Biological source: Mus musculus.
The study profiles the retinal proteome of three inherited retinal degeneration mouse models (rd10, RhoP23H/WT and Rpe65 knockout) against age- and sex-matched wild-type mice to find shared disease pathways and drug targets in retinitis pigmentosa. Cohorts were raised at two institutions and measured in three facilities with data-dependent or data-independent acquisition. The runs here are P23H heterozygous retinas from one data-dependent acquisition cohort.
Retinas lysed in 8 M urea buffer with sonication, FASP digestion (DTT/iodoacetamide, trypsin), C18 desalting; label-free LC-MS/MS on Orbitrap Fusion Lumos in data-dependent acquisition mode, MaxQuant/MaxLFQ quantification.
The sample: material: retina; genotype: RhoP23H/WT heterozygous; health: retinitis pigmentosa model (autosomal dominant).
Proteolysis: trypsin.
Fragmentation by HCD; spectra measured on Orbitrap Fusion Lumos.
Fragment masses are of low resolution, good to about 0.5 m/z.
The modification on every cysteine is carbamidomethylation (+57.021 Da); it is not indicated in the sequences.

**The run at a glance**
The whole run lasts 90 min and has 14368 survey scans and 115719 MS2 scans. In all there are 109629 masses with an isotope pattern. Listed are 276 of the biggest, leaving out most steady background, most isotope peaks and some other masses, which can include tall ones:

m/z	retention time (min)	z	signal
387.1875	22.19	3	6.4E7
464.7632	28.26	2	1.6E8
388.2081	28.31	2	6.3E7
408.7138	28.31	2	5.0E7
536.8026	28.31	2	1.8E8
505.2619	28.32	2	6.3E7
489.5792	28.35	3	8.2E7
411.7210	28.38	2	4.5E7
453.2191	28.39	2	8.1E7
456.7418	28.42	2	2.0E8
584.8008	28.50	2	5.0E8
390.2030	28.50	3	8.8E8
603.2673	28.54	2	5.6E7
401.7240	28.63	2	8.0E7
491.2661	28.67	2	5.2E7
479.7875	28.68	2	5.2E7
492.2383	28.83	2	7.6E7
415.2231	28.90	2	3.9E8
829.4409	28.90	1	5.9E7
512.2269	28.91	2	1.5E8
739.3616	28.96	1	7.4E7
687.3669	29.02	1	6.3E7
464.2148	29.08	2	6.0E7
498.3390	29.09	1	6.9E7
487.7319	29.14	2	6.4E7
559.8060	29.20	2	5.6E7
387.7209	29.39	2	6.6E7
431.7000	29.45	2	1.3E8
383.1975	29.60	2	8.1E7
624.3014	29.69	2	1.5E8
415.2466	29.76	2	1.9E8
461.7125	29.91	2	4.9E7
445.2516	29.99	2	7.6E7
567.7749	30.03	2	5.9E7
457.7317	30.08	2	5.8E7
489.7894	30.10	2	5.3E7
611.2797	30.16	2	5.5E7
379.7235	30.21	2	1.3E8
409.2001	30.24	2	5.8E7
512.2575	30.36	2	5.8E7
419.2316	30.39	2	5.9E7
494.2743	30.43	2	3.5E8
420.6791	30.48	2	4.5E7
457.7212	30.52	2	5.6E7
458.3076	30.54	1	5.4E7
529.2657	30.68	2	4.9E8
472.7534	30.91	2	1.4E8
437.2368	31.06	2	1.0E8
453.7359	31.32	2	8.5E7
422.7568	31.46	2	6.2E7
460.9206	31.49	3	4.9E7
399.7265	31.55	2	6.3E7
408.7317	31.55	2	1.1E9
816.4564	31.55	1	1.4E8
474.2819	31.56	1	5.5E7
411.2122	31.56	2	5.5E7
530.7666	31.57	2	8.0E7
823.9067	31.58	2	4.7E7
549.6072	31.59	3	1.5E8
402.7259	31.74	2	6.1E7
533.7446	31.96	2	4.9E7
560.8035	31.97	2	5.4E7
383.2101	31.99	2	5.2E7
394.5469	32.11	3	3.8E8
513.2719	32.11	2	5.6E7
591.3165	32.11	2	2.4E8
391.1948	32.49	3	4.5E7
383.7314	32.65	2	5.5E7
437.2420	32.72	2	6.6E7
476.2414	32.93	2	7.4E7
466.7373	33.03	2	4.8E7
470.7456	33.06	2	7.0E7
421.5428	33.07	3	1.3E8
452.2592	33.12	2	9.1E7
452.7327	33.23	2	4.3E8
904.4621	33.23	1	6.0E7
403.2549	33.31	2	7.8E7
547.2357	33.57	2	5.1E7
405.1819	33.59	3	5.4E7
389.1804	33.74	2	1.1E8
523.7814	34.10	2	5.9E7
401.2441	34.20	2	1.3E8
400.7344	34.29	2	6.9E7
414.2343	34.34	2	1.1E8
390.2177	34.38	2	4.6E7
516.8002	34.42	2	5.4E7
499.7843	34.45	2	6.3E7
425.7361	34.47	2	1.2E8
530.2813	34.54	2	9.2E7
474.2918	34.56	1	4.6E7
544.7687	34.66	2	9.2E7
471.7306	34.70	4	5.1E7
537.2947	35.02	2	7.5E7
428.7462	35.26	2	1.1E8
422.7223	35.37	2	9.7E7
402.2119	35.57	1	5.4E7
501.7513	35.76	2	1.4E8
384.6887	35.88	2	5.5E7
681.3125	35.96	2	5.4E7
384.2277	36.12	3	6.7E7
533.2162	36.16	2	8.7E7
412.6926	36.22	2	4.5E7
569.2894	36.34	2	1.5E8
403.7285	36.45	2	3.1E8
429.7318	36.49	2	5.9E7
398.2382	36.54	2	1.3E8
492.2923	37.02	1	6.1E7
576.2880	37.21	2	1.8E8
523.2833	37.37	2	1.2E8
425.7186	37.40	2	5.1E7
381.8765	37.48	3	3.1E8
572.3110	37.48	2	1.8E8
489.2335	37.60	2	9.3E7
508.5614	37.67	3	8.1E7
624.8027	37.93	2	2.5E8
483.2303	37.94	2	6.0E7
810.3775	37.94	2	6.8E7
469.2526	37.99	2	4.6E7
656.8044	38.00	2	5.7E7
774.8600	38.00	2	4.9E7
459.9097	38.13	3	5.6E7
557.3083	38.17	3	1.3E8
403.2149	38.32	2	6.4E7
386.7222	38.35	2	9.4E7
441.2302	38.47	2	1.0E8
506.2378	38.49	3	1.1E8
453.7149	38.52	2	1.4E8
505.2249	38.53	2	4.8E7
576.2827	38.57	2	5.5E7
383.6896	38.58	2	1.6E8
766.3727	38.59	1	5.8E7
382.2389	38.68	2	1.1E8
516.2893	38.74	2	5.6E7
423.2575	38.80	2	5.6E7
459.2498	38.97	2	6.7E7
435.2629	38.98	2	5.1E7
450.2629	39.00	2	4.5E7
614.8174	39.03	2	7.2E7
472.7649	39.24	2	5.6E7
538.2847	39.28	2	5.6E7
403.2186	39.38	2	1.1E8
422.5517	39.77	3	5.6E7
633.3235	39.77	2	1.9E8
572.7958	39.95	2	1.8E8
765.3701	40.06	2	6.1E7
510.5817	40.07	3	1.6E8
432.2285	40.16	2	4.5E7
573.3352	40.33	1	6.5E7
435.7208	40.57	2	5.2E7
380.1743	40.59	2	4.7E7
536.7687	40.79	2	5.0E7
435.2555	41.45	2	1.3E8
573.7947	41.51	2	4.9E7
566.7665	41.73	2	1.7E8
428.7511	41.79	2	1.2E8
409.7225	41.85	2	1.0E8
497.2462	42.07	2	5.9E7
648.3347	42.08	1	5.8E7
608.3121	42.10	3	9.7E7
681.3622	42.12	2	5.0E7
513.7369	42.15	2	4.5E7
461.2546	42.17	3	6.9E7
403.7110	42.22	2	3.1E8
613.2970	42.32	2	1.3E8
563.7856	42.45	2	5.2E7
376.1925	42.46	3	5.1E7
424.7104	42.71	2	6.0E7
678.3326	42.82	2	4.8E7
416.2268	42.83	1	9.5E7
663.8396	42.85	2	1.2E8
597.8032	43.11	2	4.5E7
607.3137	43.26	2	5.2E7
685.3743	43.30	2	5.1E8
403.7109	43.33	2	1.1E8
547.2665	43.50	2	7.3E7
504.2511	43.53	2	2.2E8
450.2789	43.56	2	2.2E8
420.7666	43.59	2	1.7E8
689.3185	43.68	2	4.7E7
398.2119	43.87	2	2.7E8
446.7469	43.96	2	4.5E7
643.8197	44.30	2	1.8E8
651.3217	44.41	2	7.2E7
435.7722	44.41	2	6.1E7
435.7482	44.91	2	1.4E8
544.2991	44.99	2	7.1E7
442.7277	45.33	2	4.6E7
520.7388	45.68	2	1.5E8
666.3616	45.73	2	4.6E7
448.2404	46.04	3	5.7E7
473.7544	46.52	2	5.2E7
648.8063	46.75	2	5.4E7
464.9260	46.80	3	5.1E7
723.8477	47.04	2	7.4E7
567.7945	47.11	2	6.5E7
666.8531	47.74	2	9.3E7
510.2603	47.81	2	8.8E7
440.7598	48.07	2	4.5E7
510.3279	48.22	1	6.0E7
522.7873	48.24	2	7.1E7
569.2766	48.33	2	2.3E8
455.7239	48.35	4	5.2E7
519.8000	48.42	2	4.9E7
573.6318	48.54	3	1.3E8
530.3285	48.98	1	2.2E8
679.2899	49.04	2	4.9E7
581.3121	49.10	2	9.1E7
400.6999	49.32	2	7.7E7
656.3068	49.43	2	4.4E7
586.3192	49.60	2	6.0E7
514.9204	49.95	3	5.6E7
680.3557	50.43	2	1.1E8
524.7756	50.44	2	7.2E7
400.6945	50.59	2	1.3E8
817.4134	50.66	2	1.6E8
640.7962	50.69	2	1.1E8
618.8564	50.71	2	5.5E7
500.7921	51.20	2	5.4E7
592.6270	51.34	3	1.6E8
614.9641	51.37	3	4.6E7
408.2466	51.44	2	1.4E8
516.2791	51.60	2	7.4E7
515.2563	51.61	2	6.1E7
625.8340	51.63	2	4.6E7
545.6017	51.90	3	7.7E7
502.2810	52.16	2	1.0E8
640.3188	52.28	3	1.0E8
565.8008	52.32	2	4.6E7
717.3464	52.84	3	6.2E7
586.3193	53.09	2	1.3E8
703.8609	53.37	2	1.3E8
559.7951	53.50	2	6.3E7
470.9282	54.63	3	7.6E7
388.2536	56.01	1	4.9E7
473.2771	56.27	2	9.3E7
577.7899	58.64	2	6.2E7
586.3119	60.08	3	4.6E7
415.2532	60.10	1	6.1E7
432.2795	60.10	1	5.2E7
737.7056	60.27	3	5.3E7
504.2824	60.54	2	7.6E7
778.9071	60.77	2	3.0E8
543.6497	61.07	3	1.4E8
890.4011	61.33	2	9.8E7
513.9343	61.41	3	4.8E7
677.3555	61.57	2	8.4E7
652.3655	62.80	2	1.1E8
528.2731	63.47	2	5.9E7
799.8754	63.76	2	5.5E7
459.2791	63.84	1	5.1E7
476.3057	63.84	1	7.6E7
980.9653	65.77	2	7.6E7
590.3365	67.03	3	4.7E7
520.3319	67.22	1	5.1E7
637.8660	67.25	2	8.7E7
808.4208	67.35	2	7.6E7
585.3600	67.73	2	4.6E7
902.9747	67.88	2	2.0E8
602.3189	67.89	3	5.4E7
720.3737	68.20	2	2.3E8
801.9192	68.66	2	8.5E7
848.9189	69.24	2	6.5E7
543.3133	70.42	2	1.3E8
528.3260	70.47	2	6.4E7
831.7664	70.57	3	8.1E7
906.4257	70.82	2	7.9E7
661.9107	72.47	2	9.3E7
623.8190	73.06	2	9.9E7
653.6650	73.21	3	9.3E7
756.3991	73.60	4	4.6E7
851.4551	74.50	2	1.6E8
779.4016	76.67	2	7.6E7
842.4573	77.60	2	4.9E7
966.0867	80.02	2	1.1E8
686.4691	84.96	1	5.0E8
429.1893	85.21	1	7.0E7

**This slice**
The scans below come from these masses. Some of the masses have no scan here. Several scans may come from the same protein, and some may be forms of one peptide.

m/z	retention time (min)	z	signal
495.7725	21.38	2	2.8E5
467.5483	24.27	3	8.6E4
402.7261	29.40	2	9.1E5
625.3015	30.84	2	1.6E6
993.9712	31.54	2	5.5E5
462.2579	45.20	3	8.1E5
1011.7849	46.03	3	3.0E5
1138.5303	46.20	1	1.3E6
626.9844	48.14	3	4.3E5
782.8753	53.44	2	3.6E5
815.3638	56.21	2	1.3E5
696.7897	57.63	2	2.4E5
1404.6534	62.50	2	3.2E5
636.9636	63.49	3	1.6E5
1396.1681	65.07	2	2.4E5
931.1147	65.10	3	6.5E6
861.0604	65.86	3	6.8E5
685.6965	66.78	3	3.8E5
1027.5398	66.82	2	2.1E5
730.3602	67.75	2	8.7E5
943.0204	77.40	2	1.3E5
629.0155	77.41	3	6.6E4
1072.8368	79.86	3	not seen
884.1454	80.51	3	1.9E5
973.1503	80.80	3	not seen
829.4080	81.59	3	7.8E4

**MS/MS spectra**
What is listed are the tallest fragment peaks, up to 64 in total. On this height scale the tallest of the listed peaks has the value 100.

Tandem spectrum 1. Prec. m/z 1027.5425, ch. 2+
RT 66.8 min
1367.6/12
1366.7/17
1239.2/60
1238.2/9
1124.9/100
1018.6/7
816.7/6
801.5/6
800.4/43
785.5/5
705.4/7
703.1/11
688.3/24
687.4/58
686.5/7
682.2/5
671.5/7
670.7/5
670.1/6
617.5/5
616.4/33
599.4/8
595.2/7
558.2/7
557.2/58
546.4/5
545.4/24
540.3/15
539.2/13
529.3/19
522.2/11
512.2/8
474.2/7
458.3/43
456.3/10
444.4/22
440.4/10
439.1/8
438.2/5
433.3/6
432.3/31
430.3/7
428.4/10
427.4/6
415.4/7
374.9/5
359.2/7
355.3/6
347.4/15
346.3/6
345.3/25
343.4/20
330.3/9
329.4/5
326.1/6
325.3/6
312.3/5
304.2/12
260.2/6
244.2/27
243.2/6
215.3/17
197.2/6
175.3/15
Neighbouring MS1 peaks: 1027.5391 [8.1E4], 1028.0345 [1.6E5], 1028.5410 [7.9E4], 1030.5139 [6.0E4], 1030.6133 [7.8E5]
Sequence: LTDQVMQNPQVLAALQER (prob. 99%)
Source protein: Nucleosome assembly protein 1-like 4 (Nap1l4, Q78ZA7)
Fragment ions: 175.3 [y1], 197.2 [b2-18], 215.3 [b2], 304.2 [y2], 312.3 [b3-18], 330.3 [b3], 430.3 [a4], 432.3 [y3], 433.3 [y3 isotope], 440.4 [b4-18], 458.3 [b4], 529.3 [a5], 539.2 [b5-18], 540.3 [b5-17], 545.4 [y4], 546.4 [y4 isotope], 557.2 [b5], 558.2 [b5 isotope], 599.4 [y5-17], 616.4 [y5], 617.5 [y5 isotope], 671.5 [b6-17], 687.4 [y6], 800.4 [y7], 801.5 [y7 isotope], 816.7 [b7], 1018.6 [parent-18^2+], 1124.9 [y10], 1366.7 [y12], 1367.6 [y12 isotope]

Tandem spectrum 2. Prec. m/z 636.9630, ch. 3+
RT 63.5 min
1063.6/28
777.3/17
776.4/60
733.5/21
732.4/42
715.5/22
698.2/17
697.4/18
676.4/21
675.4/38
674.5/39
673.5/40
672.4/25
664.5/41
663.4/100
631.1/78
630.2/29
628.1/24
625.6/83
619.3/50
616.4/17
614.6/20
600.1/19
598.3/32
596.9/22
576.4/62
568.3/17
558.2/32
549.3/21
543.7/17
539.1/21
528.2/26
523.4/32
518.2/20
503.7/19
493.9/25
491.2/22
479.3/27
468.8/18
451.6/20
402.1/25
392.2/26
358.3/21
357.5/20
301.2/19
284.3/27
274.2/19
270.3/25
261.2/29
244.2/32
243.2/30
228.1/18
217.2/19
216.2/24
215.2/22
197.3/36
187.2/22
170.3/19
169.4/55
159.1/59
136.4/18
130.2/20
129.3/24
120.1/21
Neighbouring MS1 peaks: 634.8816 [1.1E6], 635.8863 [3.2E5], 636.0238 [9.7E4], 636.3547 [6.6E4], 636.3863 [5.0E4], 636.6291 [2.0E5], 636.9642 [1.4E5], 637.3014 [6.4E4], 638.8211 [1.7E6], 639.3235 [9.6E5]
Sequence: WNTDNTLGTEISWENK picked at isotope +1 (prob. 90%)
Source protein: Non-selective voltage-gated ion channel VDAC3 (Vdac3, Q60931)
Fragment ions: 159.1 [imm(W)], 243.2 [y2-18], 261.2 [y2], 301.2 [b2], 503.7 [y8^2+], 576.4 [y4], 614.6 [b11-18^2+], 663.4 [y5], 664.5 [y5 isotope], 732.4 [b6], 733.5 [b6 isotope], 776.4 [y6], 777.3 [y6 isotope], 1063.6 [y9]

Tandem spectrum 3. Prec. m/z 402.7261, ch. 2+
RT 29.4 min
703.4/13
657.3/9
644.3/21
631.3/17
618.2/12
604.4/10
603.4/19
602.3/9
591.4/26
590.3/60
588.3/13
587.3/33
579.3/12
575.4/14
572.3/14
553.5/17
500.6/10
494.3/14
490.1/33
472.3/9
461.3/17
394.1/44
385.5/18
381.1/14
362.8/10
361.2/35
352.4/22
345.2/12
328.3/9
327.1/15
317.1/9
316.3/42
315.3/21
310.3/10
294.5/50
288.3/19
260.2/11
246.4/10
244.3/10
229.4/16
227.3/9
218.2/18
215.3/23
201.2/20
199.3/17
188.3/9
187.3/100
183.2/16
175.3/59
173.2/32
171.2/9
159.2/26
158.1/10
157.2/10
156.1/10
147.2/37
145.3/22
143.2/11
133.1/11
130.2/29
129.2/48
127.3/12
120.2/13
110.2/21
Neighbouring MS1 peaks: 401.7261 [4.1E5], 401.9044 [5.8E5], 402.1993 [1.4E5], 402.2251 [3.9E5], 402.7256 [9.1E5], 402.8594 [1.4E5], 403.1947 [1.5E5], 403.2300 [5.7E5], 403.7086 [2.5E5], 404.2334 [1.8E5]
Sequence: EGKETLK (prob. 80%)
Source protein: Torsin-1A-interacting protein 2 (Tor1aip2, Q8BYU6), if the peptide is right
Fragment ions: 129.2 [y1-18], 147.2 [y1], 159.2 [a2], 187.3 [b2], 260.2 [y2], 315.3 [b3], 361.2 [y3], 394.1 [parent-18^2+], 490.1 [y4]

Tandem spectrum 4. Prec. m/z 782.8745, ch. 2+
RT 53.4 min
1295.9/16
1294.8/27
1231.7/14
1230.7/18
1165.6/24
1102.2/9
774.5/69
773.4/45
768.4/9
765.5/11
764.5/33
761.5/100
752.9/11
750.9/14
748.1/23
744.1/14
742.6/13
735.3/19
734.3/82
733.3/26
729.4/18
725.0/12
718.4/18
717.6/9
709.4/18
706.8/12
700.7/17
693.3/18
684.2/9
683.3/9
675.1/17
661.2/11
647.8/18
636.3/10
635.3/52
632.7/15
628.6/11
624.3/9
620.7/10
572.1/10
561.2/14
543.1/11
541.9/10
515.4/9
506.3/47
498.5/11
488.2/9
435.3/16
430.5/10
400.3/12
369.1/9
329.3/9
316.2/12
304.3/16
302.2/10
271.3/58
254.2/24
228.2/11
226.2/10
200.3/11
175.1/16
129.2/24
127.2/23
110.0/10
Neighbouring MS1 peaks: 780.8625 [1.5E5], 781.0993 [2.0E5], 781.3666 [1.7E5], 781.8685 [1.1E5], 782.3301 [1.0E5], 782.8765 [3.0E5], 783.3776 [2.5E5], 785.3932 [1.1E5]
Sequence: VK(carb)EGM(ox)NIVEAMER (prob. 90%)
Source protein: Peptidyl-prolyl cis-trans isomerase A (Ppia, P17742)
Fragment ions: 175.1 [y1], 254.2 [b2-17], 271.3 [b2], 304.3 [y2], 400.3 [b3], 435.3 [y3], 488.2 [y4-18], 506.3 [y4], 635.3 [y5], 636.3 [y5 isotope], 647.8 [y11^2+], 718.4 [b6], 734.3 [y6], 735.3 [y6 isotope], 773.4 [parent-18^2+], 1165.6 [y10], 1294.8 [y11], 1295.9 [y11 isotope]

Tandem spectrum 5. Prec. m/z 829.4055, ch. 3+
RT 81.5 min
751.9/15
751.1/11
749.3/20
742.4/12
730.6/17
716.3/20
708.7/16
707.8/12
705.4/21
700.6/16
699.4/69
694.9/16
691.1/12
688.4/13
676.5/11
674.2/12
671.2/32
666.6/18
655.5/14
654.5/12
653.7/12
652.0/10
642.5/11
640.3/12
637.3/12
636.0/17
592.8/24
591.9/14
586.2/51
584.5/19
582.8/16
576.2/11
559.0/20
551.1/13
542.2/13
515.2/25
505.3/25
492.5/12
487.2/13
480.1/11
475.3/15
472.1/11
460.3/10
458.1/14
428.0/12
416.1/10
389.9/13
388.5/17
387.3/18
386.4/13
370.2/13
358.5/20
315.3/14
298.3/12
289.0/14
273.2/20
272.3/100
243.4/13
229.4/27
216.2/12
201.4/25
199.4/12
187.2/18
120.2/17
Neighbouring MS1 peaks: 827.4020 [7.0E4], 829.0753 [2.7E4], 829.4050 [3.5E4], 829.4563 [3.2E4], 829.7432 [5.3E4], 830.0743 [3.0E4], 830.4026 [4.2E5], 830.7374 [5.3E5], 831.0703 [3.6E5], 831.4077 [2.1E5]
Sequence: DLENQALDATSQVCQILAQDPR picked at isotope +1 (prob. 98%)
Source protein: Uncharacterized protein (A0ABJ3HPG1)
Fragment ions: 272.3 [y2], 387.3 [y3], 472.1 [b4], 515.2 [y4], 586.2 [y5], 671.2 [b6], 699.4 [y6]

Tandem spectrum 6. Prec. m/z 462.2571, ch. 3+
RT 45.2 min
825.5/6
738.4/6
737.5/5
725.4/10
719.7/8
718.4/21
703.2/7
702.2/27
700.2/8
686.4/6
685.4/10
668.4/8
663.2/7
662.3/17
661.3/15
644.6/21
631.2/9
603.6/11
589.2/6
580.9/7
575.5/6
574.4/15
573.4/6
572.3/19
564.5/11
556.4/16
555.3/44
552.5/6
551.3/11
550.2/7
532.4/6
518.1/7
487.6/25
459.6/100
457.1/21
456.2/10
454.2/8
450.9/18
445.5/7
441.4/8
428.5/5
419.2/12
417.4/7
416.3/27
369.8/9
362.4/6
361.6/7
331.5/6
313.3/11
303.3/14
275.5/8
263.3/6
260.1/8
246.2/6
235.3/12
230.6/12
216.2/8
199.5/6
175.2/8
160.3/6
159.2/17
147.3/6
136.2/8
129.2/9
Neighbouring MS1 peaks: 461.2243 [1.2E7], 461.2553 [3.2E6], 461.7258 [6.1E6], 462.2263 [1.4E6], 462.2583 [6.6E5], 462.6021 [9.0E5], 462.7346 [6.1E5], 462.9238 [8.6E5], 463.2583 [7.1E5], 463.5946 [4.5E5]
Sequence: QLQLAQEAAQ(deam)KR (prob. 30%); else QLQLAQ(deam)EAAQKR (prob. 25%); else QLQ(deam)LAQEAAQKR (prob. 15%)
Source protein: Plectin (Plec, Q9QXS1), if the peptide is right
Fragment ions for the first candidate: 175.2 [y1], 235.3 [y6^3+], 303.3 [y2], 416.3 [y7^2+], 572.3 [y10^2+], 574.4 [y5], 575.5 [y5 isotope]

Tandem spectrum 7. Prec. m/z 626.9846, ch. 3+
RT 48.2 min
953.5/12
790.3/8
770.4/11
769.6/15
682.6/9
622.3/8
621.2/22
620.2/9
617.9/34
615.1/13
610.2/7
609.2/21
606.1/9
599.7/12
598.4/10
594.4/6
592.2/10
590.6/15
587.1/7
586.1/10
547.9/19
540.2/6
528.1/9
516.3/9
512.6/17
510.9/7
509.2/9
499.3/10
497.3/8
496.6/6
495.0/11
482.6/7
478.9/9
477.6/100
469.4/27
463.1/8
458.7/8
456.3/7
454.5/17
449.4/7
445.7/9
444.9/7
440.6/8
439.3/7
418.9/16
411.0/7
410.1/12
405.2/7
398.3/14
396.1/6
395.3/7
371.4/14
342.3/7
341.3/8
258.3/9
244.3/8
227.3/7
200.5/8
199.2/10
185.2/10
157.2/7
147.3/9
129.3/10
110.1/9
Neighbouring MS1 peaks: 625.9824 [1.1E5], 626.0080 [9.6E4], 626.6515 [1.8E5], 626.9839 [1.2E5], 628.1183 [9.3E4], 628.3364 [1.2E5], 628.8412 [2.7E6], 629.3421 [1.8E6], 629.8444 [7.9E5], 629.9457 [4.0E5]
Sequence: IFHAPNSSAPSSSLSTFK picked at isotope +1 (prob. 90%)
Source protein: Activity-dependent neuroprotector homeobox protein (Adnp, Q9Z103)
Fragment ions: 110.1 [imm(H)], 129.3 [y1-18], 147.3 [y1], 395.3 [y3], 398.3 [b3], 454.5 [b9-18^2+], 469.4 [b4], 477.6 [y9^2+], 540.2 [y16^3+], 682.6 [y6], 769.6 [y7], 953.5 [y9]

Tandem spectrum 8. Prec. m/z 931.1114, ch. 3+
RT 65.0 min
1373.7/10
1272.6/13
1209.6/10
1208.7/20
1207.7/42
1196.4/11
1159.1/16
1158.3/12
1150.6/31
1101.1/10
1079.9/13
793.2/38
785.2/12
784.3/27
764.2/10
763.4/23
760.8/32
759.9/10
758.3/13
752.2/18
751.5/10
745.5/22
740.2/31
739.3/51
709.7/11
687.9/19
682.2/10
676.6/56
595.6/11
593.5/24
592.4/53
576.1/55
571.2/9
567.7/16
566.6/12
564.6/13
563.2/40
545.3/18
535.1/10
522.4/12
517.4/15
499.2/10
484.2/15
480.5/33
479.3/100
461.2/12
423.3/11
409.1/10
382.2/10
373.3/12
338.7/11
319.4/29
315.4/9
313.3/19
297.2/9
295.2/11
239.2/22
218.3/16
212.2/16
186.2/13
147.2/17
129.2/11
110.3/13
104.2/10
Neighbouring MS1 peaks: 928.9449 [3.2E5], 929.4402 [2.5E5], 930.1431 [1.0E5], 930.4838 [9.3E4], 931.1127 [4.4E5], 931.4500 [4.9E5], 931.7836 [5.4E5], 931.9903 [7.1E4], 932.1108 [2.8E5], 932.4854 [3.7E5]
Sequence: HTGPGILSMANAGPNTNGSQFFICTAK (prob. 99%)
Source protein: Peptidyl-prolyl cis-trans isomerase A (Ppia, P17742)
Fragment ions: 104.2 [imm(M)], 129.2 [y1-18], 147.2 [y1], 218.3 [y2], 239.2 [b2], 319.4 [y3], 382.2 [b8^2+], 479.3 [y4], 480.5 [y4 isotope], 545.3 [b6-18], 563.2 [b6], 576.1 [b12^2+], 592.4 [y5], 593.5 [y5 isotope], 595.6 [b13-18^2+], 676.6 [b7], 745.5 [b8-18], 751.5 [b16-18^2+], 760.8 [b16^2+], 763.4 [b8], 764.2 [b8 isotope], 793.2 [y14^2+], 1150.6 [b12], 1207.7 [b13], 1208.7 [b13 isotope], 1272.6 [y11], 1373.7 [y12]

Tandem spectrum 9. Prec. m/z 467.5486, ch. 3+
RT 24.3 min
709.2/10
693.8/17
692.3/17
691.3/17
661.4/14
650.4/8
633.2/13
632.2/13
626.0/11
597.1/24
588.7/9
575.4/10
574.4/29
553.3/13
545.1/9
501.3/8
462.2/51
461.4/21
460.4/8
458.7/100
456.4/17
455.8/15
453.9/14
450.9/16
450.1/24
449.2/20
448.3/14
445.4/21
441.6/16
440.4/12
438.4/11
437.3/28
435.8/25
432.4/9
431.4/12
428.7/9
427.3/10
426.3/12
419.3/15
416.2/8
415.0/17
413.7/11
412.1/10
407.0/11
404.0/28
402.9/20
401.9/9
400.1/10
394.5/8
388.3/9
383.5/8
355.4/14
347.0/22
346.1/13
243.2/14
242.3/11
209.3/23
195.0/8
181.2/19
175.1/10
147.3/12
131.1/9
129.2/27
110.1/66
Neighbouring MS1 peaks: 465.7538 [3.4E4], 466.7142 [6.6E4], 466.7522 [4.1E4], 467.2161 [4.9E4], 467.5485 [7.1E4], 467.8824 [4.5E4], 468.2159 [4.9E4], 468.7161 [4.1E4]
Sequence: HASSENNSHYVR (prob. 99%)
Source protein: 1-phosphatidylinositol 4,5-bisphosphate phosphodiesterase eta-1 (Plch1, Q4KWH5)
Fragment ions: 110.1 [imm(H)], 175.1 [y1], 181.2 [a2], 209.3 [b2], 388.3 [y6^2+], 437.3 [y3], 438.4 [y3 isotope], 445.4 [y7^2+], 553.3 [y9^2+], 574.4 [y4], 575.4 [y4 isotope], 597.1 [y10^2+], 661.4 [y5]

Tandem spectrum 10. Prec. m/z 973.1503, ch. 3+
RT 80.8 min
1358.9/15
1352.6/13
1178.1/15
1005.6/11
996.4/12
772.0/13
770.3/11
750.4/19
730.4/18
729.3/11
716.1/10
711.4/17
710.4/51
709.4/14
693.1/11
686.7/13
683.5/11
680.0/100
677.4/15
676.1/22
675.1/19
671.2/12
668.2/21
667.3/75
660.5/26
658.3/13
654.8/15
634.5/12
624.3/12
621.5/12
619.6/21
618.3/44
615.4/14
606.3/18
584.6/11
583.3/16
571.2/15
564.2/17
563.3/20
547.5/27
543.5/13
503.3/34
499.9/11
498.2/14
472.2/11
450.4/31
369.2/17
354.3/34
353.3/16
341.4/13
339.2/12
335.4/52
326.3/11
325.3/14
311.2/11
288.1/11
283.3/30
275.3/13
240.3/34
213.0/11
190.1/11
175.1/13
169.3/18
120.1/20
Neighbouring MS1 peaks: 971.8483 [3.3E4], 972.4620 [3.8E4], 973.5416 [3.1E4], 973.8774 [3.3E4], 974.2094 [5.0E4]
Sequence: RMPGTDAPGIPAALAFGSQVSDTLLDCR picked at isotope +1 (prob. 90%)
Source protein: Dynactin subunit 1 (Dctn1, O08788)
Fragment ions: 120.1 [imm(F)], 175.1 [y1], 288.1 [b2], 335.4 [y2], 450.4 [y3], 543.5 [b5], 547.5 [b11^2+], 563.3 [y4], 618.3 [b13^2+], 658.3 [b6], 675.1 [b14^2+], 710.4 [b15^2+], 729.3 [b7], 996.4 [b10]

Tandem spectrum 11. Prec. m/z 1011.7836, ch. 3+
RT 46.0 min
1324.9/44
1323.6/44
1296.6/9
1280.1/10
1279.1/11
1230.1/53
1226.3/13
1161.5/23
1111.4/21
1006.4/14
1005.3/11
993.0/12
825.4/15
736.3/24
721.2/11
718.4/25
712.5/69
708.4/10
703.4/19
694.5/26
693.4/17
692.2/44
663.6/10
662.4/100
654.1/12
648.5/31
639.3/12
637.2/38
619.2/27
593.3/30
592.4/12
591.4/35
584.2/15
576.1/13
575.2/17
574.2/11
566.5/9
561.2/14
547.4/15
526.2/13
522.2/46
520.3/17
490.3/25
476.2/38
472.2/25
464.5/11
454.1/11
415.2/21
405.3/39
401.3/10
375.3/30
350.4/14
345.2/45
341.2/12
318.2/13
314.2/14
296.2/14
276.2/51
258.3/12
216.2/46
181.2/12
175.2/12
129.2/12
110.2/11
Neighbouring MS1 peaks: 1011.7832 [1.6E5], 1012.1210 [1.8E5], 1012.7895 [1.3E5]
Sequence: SQEMVHLVN(deam)KEPSETPDQCMTADETR (prob. 75%); else SQEMVHLVNKEPSETPDQCMTADETR picked at isotope +1 (prob. 15%)
Source protein: CD44 antigen (Cd44, P15379)
Fragment ions for the first candidate: 110.2 [imm(H)], 175.2 [y1], 216.2 [b2], 258.3 [y2-18], 276.2 [y2], 296.2 [y5^2+], 345.2 [b3], 405.3 [y3], 476.2 [b4], 520.3 [y4], 547.4 [a5], 591.4 [y5], 592.4 [y5 isotope], 662.4 [y11^2+], 692.2 [y6], 712.5 [b6], 825.4 [b7], 1111.4 [y9], 1161.5 [y20^2+], 1230.1 [y21^2+], 1323.6 [y11]

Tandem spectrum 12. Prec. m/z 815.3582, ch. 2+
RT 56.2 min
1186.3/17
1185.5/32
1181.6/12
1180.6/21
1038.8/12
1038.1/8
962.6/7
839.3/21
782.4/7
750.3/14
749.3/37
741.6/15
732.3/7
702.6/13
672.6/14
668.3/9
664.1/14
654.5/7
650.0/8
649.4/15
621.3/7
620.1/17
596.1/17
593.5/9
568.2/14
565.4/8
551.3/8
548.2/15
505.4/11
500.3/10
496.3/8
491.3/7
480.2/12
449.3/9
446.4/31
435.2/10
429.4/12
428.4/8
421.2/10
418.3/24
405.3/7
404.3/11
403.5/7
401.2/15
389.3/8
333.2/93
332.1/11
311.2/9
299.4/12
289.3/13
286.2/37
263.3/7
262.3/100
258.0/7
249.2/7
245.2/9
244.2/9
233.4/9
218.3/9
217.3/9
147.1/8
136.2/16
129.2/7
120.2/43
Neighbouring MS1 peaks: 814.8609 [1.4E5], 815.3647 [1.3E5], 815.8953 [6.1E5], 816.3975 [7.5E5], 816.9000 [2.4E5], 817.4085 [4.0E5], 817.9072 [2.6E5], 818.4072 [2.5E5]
Sequence: GDLYFANVEENDSR picked at isotope +1 (prob. 40%); else GDLYFAN(deam)VEENDSR (prob. 30%)
Source protein: Neural cell adhesion molecule L1-like protein (Chl1, P70232), if the peptide is right
Fragment ions for the first candidate: 120.2 [imm(F)], 136.2 [imm(Y)], 244.2 [y2-18], 245.2 [y2-17], 258.0 [a3], 262.3 [y2], 286.2 [b3], 421.2 [a4], 449.3 [b4], 491.3 [y4], 568.2 [a5], 596.1 [b5], 620.1 [y5], 649.4 [b6-18], 672.6 [y11^2+], 732.3 [y6-17], 749.3 [y6], 750.3 [y6 isotope], 962.6 [y8], 1180.6 [y10], 1181.6 [y10 isotope]

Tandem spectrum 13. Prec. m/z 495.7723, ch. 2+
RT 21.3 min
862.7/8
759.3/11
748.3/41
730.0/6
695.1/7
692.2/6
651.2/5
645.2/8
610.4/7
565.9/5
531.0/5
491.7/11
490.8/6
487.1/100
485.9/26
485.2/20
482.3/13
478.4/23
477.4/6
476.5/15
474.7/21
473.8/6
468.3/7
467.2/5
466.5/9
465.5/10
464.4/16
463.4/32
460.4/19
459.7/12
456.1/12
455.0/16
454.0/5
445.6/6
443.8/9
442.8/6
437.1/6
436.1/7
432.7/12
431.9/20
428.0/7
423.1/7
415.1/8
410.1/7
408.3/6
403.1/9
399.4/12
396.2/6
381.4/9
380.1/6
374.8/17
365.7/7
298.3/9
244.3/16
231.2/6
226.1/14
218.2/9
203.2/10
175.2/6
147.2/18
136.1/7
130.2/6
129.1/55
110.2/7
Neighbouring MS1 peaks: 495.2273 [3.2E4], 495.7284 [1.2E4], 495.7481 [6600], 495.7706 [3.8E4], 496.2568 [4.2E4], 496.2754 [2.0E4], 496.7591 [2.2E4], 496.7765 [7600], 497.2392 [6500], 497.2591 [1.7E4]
Sequence: KPQQQYAK (prob. 99%)
Source protein: Thioredoxin-related transmembrane protein 1 (Tmx1, Q8VBT0)
Fragment ions: 129.1 [y1-18], 136.1 [imm(Y)], 147.2 [y1], 218.2 [y2], 226.1 [b2], 381.4 [y3], 431.9 [y7^2+], 482.3 [b4], 487.1 [parent-18^2+], 610.4 [b5], 748.3 [y6-17]

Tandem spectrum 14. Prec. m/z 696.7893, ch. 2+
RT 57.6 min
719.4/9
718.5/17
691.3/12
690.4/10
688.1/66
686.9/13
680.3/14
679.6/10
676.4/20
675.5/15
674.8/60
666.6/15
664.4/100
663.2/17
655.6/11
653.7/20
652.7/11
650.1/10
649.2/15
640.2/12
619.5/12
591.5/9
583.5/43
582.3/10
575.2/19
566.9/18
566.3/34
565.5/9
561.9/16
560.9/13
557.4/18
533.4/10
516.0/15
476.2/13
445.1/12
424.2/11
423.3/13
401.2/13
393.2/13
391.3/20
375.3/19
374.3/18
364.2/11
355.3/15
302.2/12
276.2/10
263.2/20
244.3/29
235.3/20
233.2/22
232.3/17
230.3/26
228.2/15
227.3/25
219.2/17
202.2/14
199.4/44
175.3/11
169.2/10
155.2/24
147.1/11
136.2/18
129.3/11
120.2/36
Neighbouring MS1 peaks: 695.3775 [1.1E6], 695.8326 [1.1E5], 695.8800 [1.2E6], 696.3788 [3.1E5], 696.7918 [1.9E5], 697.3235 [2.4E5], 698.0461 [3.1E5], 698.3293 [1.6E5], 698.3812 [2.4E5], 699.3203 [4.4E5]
Sequence: NDYCCFAAFPK (prob. 99%)
Source protein: Neural cell adhesion molecule L1-like protein (Chl1, P70232)
Fragment ions: 120.2 [imm(F)], 136.2 [imm(Y)], 147.1 [y1], 202.2 [a2], 230.3 [b2], 244.3 [y2], 375.3 [b3-18], 391.3 [y3], 393.2 [b3], 533.4 [y5], 688.1 [parent-18^2+]

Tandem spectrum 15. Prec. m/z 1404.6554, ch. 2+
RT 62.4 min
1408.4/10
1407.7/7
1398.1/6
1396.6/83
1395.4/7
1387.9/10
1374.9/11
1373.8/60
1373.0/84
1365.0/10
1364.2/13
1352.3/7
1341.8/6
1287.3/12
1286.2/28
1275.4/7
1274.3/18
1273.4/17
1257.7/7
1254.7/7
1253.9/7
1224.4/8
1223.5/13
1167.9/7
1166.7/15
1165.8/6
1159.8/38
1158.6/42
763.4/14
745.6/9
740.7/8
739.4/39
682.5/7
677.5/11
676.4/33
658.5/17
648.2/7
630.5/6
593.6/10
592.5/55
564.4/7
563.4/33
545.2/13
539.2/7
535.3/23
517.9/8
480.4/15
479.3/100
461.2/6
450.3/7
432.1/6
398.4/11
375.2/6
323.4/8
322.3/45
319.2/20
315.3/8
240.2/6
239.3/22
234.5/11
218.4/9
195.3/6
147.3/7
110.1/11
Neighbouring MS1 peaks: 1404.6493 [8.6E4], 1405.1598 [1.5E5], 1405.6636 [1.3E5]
Relative to scan 8, this peptide measures about 16.98 Da heavier. Recurring here: scan 8's b6, b7, b8, y1, y2, y3, y4 and y5.
Sequence: HTGPGILSM(ox)ANAGPNTN(deam)GSQFFICTAK (prob. 90%); else HTGPGILSM(ox)ANAGPN(deam)TNGSQFFICTAK (prob. 5%)
Source protein: Peptidyl-prolyl cis-trans isomerase A (Ppia, P17742)
Fragment ions for the first candidate: 147.3 [y1], 218.4 [y2], 239.3 [b2], 319.2 [y3], 375.2 [b4-18], 432.1 [b5-18], 450.3 [b5], 461.2 [y4-18], 479.3 [y4], 480.4 [y4 isotope], 535.3 [a6], 545.2 [b6-18], 563.4 [b6], 564.4 [b6 isotope], 592.5 [y5], 593.6 [y5 isotope], 658.5 [b7-18], 676.4 [b7], 677.5 [b7 isotope], 739.4 [y6], 745.6 [b8-18], 763.4 [b8], 1158.6 [y10], 1166.7 [b12], 1167.9 [b12 isotope], 1223.5 [b13], 1224.4 [b13 isotope], 1273.4 [y11], 1396.6 [parent-17^2+]

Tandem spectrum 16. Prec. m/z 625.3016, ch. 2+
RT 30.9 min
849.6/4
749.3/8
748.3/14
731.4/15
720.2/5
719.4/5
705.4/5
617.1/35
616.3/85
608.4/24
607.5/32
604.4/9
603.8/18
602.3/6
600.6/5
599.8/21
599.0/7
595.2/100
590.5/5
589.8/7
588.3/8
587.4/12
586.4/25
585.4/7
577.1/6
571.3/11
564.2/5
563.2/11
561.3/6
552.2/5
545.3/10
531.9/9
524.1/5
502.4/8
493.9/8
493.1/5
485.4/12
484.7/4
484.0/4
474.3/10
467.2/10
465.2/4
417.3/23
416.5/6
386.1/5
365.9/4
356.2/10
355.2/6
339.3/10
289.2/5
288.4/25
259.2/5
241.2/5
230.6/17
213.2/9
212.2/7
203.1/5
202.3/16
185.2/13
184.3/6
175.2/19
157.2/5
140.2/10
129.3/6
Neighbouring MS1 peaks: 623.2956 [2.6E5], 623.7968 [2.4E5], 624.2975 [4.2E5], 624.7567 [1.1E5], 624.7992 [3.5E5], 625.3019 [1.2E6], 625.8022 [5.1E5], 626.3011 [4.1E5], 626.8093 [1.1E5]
Sequence: QTGNTCK(carb)ELR (prob. 90%)
Source protein: Synaptophysin (Syp, Q62277)
Fragment ions: 157.2 [y1-18], 175.2 [y1], 202.3 [a2], 212.2 [b2-18], 213.2 [b2-17], 259.2 [a3], 288.4 [y2], 417.3 [y3], 485.4 [b5-17], 502.4 [b5], 571.3 [y4-17], 616.3 [parent-18^2+], 731.4 [y5-17], 748.3 [y5], 749.3 [y5 isotope], 849.6 [y6]

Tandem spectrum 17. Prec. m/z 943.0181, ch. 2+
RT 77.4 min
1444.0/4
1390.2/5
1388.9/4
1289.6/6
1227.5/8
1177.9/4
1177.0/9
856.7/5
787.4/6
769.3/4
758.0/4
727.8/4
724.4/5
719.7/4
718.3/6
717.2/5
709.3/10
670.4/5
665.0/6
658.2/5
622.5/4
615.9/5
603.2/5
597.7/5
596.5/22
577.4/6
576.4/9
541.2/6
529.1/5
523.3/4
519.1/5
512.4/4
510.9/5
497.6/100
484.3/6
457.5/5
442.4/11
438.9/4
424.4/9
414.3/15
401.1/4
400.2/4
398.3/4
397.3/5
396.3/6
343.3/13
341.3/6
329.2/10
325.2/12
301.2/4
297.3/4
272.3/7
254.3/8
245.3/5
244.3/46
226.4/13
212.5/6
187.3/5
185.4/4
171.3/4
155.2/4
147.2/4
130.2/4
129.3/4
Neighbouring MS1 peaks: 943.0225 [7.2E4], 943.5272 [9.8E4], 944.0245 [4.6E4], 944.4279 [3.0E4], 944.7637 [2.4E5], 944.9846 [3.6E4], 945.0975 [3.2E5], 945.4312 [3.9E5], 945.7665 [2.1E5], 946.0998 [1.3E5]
Sequence: LGTAVSEEIEFIVPGVPK (prob. 95%)
Source protein: Neural cell adhesion molecule L1-like protein (Chl1, P70232)
Fragment ions: 129.3 [y1-18], 147.2 [y1], 171.3 [b2], 226.4 [y2-18], 244.3 [y2 or a3], 254.3 [b3-18], 272.3 [b3], 325.2 [b4-18 or y3-18], 343.3 [b4 or y3], 400.2 [y4], 414.3 [a5], 424.4 [b5-18], 442.4 [b5], 497.6 [y5], 596.5 [y6], 709.3 [y7], 769.3 [b8-18], 787.4 [b8], 856.7 [y8], 1289.6 [b12], 1388.9 [b13], 1444.0 [y13]

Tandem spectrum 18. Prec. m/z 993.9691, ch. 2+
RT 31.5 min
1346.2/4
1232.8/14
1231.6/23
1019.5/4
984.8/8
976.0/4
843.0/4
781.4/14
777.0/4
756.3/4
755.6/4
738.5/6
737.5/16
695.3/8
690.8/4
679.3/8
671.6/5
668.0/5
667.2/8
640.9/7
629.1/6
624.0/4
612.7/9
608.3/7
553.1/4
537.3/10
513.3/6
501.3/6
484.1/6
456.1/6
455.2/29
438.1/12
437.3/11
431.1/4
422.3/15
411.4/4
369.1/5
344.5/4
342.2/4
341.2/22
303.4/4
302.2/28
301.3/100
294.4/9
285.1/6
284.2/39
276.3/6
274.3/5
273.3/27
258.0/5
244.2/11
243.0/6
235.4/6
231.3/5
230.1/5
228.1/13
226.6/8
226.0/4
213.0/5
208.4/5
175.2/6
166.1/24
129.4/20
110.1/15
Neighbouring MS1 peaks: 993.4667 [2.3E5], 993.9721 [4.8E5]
Sequence: YHPDKNPDNPEAADKFK picked at isotope +1 (prob. 90%)
Source protein: DnaJ homolog subfamily C member 5 (Dnajc5, P60904)
Fragment ions: 110.1 [imm(H)], 276.3 [y2-18], 301.3 [b2], 422.3 [y3], 501.3 [y9-18^2+], 513.3 [b4], 537.3 [y4], 608.3 [y5], 679.3 [y6], 737.5 [y13^2+ or b6-18], 1019.5 [y9], 1231.6 [y11], 1232.8 [y11 isotope]

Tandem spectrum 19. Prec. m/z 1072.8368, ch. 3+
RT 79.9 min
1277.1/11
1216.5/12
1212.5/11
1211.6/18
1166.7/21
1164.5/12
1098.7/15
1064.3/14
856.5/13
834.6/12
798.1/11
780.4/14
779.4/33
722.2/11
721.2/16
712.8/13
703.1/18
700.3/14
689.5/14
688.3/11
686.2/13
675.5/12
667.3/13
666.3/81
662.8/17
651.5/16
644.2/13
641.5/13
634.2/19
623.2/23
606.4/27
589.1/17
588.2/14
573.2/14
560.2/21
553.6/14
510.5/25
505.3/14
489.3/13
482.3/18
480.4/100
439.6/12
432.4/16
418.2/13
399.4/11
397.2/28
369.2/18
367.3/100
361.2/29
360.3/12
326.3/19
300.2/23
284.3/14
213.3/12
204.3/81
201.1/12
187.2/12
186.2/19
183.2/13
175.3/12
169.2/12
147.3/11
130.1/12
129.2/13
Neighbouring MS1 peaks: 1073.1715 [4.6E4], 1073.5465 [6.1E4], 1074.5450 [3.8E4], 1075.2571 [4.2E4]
Sequence: MGGNYGASLLAQCEAVENGCQQVLWLYGK (prob. 90%)
Source protein: Branched-chain-amino-acid aminotransferase, cytosolic (Bcat1, P24288)
Fragment ions: 129.2 [y1-18], 147.3 [y1], 186.2 [y2-18], 204.3 [y2], 360.3 [b4], 367.3 [y3], 480.4 [y4], 505.3 [b5-18], 651.5 [b7], 666.3 [y5], 667.3 [y5 isotope], 779.4 [y6], 780.4 [y6 isotope], 798.1 [y13^2+]

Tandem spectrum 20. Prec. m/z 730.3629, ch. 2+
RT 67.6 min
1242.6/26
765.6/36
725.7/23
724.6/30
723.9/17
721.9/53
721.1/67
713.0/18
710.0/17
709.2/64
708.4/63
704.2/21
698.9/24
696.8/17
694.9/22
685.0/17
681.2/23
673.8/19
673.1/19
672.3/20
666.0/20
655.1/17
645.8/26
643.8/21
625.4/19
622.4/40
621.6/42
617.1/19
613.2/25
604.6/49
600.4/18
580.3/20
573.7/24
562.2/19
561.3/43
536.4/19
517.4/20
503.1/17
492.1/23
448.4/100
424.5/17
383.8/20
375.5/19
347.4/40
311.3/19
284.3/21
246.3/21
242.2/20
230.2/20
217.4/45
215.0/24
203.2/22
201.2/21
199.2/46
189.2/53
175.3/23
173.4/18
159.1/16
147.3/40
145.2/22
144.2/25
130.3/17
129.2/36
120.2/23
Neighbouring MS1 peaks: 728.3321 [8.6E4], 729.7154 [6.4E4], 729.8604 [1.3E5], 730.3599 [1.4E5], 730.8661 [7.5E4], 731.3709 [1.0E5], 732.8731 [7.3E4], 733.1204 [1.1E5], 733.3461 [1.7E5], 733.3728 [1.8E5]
Sequence: unidentified

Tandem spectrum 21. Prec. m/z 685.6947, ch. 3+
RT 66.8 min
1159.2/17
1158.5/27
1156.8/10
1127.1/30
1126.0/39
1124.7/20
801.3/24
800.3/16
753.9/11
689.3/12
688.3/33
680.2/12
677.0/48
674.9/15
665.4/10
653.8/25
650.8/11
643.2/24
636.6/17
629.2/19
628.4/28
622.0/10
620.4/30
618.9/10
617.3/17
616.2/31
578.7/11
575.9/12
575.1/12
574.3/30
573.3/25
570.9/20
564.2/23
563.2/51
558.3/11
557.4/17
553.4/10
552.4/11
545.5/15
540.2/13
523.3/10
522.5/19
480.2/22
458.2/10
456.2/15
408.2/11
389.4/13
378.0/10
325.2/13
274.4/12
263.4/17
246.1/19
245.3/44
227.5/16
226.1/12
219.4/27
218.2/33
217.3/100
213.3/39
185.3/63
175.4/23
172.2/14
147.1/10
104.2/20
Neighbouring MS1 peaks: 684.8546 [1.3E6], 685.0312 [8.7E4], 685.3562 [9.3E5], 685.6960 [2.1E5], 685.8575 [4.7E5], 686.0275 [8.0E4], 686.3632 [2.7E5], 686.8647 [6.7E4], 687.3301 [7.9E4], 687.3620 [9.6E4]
Sequence: LTDQVMQN(deam)PQVLAALQER (prob. 30%); else LTDQVMQNPQVLAALQER picked at isotope +1 (prob. 30%); else LTDQVMQNPQ(deam)VLAALQER (prob. 25%)
Source protein: Nucleosome assembly protein 1-like 4 (Nap1l4, Q78ZA7), if the peptide is right
Fragment ions for the first candidate: 104.2 [imm(M)], 175.4 [y1], 458.2 [b4], 540.2 [b5-17], 545.5 [y4], 557.4 [b5], 563.2 [y10^2+], 578.7 [b10^2+], 616.2 [y5], 620.4 [y11^2+], 628.4 [b11^2+], 688.3 [b6], 689.3 [b6 isotope], 800.3 [y7], 1124.7 [y10]

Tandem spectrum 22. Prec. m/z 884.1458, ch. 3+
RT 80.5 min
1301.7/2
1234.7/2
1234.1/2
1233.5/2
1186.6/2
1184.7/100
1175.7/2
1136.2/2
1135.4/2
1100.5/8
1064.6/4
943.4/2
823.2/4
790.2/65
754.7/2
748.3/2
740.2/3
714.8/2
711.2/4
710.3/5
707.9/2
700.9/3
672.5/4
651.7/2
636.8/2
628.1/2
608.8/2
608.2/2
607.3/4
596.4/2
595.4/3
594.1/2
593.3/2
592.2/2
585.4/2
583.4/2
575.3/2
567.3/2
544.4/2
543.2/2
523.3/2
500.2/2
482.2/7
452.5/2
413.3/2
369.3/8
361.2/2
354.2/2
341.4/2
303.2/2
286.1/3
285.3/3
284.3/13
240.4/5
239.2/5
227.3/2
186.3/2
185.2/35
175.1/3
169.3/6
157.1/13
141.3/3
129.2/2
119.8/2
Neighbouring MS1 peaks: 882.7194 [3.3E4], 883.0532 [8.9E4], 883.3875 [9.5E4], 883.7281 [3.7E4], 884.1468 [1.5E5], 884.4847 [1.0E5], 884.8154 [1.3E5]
Sequence: ALVPAAELLDSGVISHELYQQLQR (prob. 99%)
Source protein: Plectin (Plec, Q9QXS1)
Fragment ions: 157.1 [a2 or y1-18], 175.1 [y1], 185.2 [b2], 284.3 [b3], 523.3 [b6], 651.7 [y10^2+], 672.5 [y5], 790.2 [y21^3+], 1064.6 [y18^2+], 1100.5 [y19^2+]

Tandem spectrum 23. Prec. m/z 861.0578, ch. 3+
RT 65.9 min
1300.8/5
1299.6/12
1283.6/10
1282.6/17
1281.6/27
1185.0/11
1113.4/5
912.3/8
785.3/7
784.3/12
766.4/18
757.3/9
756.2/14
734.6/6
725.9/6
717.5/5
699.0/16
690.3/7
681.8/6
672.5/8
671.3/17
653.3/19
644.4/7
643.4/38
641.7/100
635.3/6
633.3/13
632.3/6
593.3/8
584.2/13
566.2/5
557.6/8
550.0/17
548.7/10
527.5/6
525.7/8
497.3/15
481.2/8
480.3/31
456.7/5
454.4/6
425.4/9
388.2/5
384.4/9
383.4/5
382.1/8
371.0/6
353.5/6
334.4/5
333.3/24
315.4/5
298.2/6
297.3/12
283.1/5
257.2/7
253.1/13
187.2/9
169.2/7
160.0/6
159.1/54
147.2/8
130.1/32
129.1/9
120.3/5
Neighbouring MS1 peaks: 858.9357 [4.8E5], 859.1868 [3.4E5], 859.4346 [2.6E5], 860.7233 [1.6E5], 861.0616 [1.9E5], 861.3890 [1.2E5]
Sequence: DHEDSSLQWSNPAQQTLYFGEK picked at isotope +1 (prob. 55%); else DHEDSSLQWSN(deam)PAQQTLYFGEK (prob. 20%); else DHEDSSLQWSNPAQQ(deam)TLYFGEK (prob. 5%); else DHEDSSLQWSNPAQ(deam)QTLYFGEK (prob. 5%)
Source protein: Cell adhesion molecule 3 (Cadm3, Q99N28)
Fragment ions for the first candidate: 120.3 [imm(F)], 129.1 [y1-18], 130.1 [y1-17], 147.2 [y1], 159.1 [imm(W)], 253.1 [b2], 333.3 [y3], 382.1 [b3], 456.7 [b8^2+], 480.3 [y4], 481.2 [y4 isotope], 497.3 [b4], 550.0 [b9^2+], 566.2 [b5-18], 584.2 [b5], 641.7 [y11^2+], 643.4 [y5], 644.4 [y5 isotope], 653.3 [b6-18], 671.3 [b6], 734.6 [b13^2+], 756.2 [y6 or a7], 766.4 [b7-18], 784.3 [b7], 785.3 [b7 isotope], 912.3 [b8], 1113.4 [y9], 1281.6 [y11], 1282.6 [y11 isotope], 1299.6 [b11], 1300.8 [b11 isotope]

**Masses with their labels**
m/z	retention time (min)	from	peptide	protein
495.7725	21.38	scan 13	KPQQQYAK	Tmx1
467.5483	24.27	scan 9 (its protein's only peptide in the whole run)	HASSENNSHYVR	Plch1 (rests on one peptide)
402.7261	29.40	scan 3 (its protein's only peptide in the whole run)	EGKETLK (uncertain)	Tor1aip2, if the peptide is right (rests on one peptide)
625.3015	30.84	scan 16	QTGNTCK(carb)ELR	Syp
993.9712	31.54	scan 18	YHPDKNPDNPEAADKFK picked at isotope +1	Dnajc5
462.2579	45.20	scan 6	QLQLAQEAAQ(deam)KR (only a guess)	Plec, if the peptide is right
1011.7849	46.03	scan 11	SQEMVHLVN(deam)KEPSETPDQCMTADETR (uncertain)	Cd44
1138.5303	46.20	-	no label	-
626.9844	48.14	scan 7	IFHAPNSSAPSSSLSTFK picked at isotope +1	Adnp
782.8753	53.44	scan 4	VK(carb)EGM(ox)NIVEAMER	Ppia
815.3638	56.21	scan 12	GDLYFANVEENDSR picked at isotope +1 (only a guess)	Chl1, if the peptide is right
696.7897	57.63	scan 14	NDYCCFAAFPK	Chl1
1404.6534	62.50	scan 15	HTGPGILSM(ox)ANAGPNTN(deam)GSQFFICTAK (site uncertain)	Ppia
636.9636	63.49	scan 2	WNTDNTLGTEISWENK picked at isotope +1	Vdac3
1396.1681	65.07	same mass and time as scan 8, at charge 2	HTGPGILSMANAGPNTNGSQFFICTAK	Ppia
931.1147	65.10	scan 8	HTGPGILSMANAGPNTNGSQFFICTAK	Ppia
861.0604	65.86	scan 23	DHEDSSLQWSNPAQQTLYFGEK picked at isotope +1 (modification uncertain)	Cadm3
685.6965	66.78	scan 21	LTDQVMQN(deam)PQVLAALQER (only a guess)	Nap1l4, if the peptide is right
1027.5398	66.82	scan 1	LTDQVMQNPQVLAALQER	Nap1l4
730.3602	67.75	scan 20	no label	-
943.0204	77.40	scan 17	LGTAVSEEIEFIVPGVPK	Chl1
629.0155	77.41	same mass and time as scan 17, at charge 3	LGTAVSEEIEFIVPGVPK	Chl1
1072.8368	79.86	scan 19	MGGNYGASLLAQCEAVENGCQQVLWLYGK	Bcat1
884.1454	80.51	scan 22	ALVPAAELLDSGVISHELYQQLQR	Plec
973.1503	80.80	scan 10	RMPGTDAPGIPAALAFGSQVSDTLLDCR picked at isotope +1	Dctn1
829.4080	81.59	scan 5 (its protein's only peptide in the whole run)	DLENQALDATSQVCQILAQDPR picked at isotope +1	Uncharacterized protein (A0ABJ3HPG1) (rests on one peptide)

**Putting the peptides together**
- Scans 4, 8 and 15: 2 peptides of Peptidyl-prolyl cis-trans isomerase A (Ppia, P17742). These scans cover residues 92-118 and 132-144 of its 164 residues.
- Scans 14 and 17: 2 peptides of Neural cell adhesion molecule L1-like protein (Chl1, P70232). These scans cover residues 115-132 and 200-210 of its 1209 residues. Scan 12 may belong here too.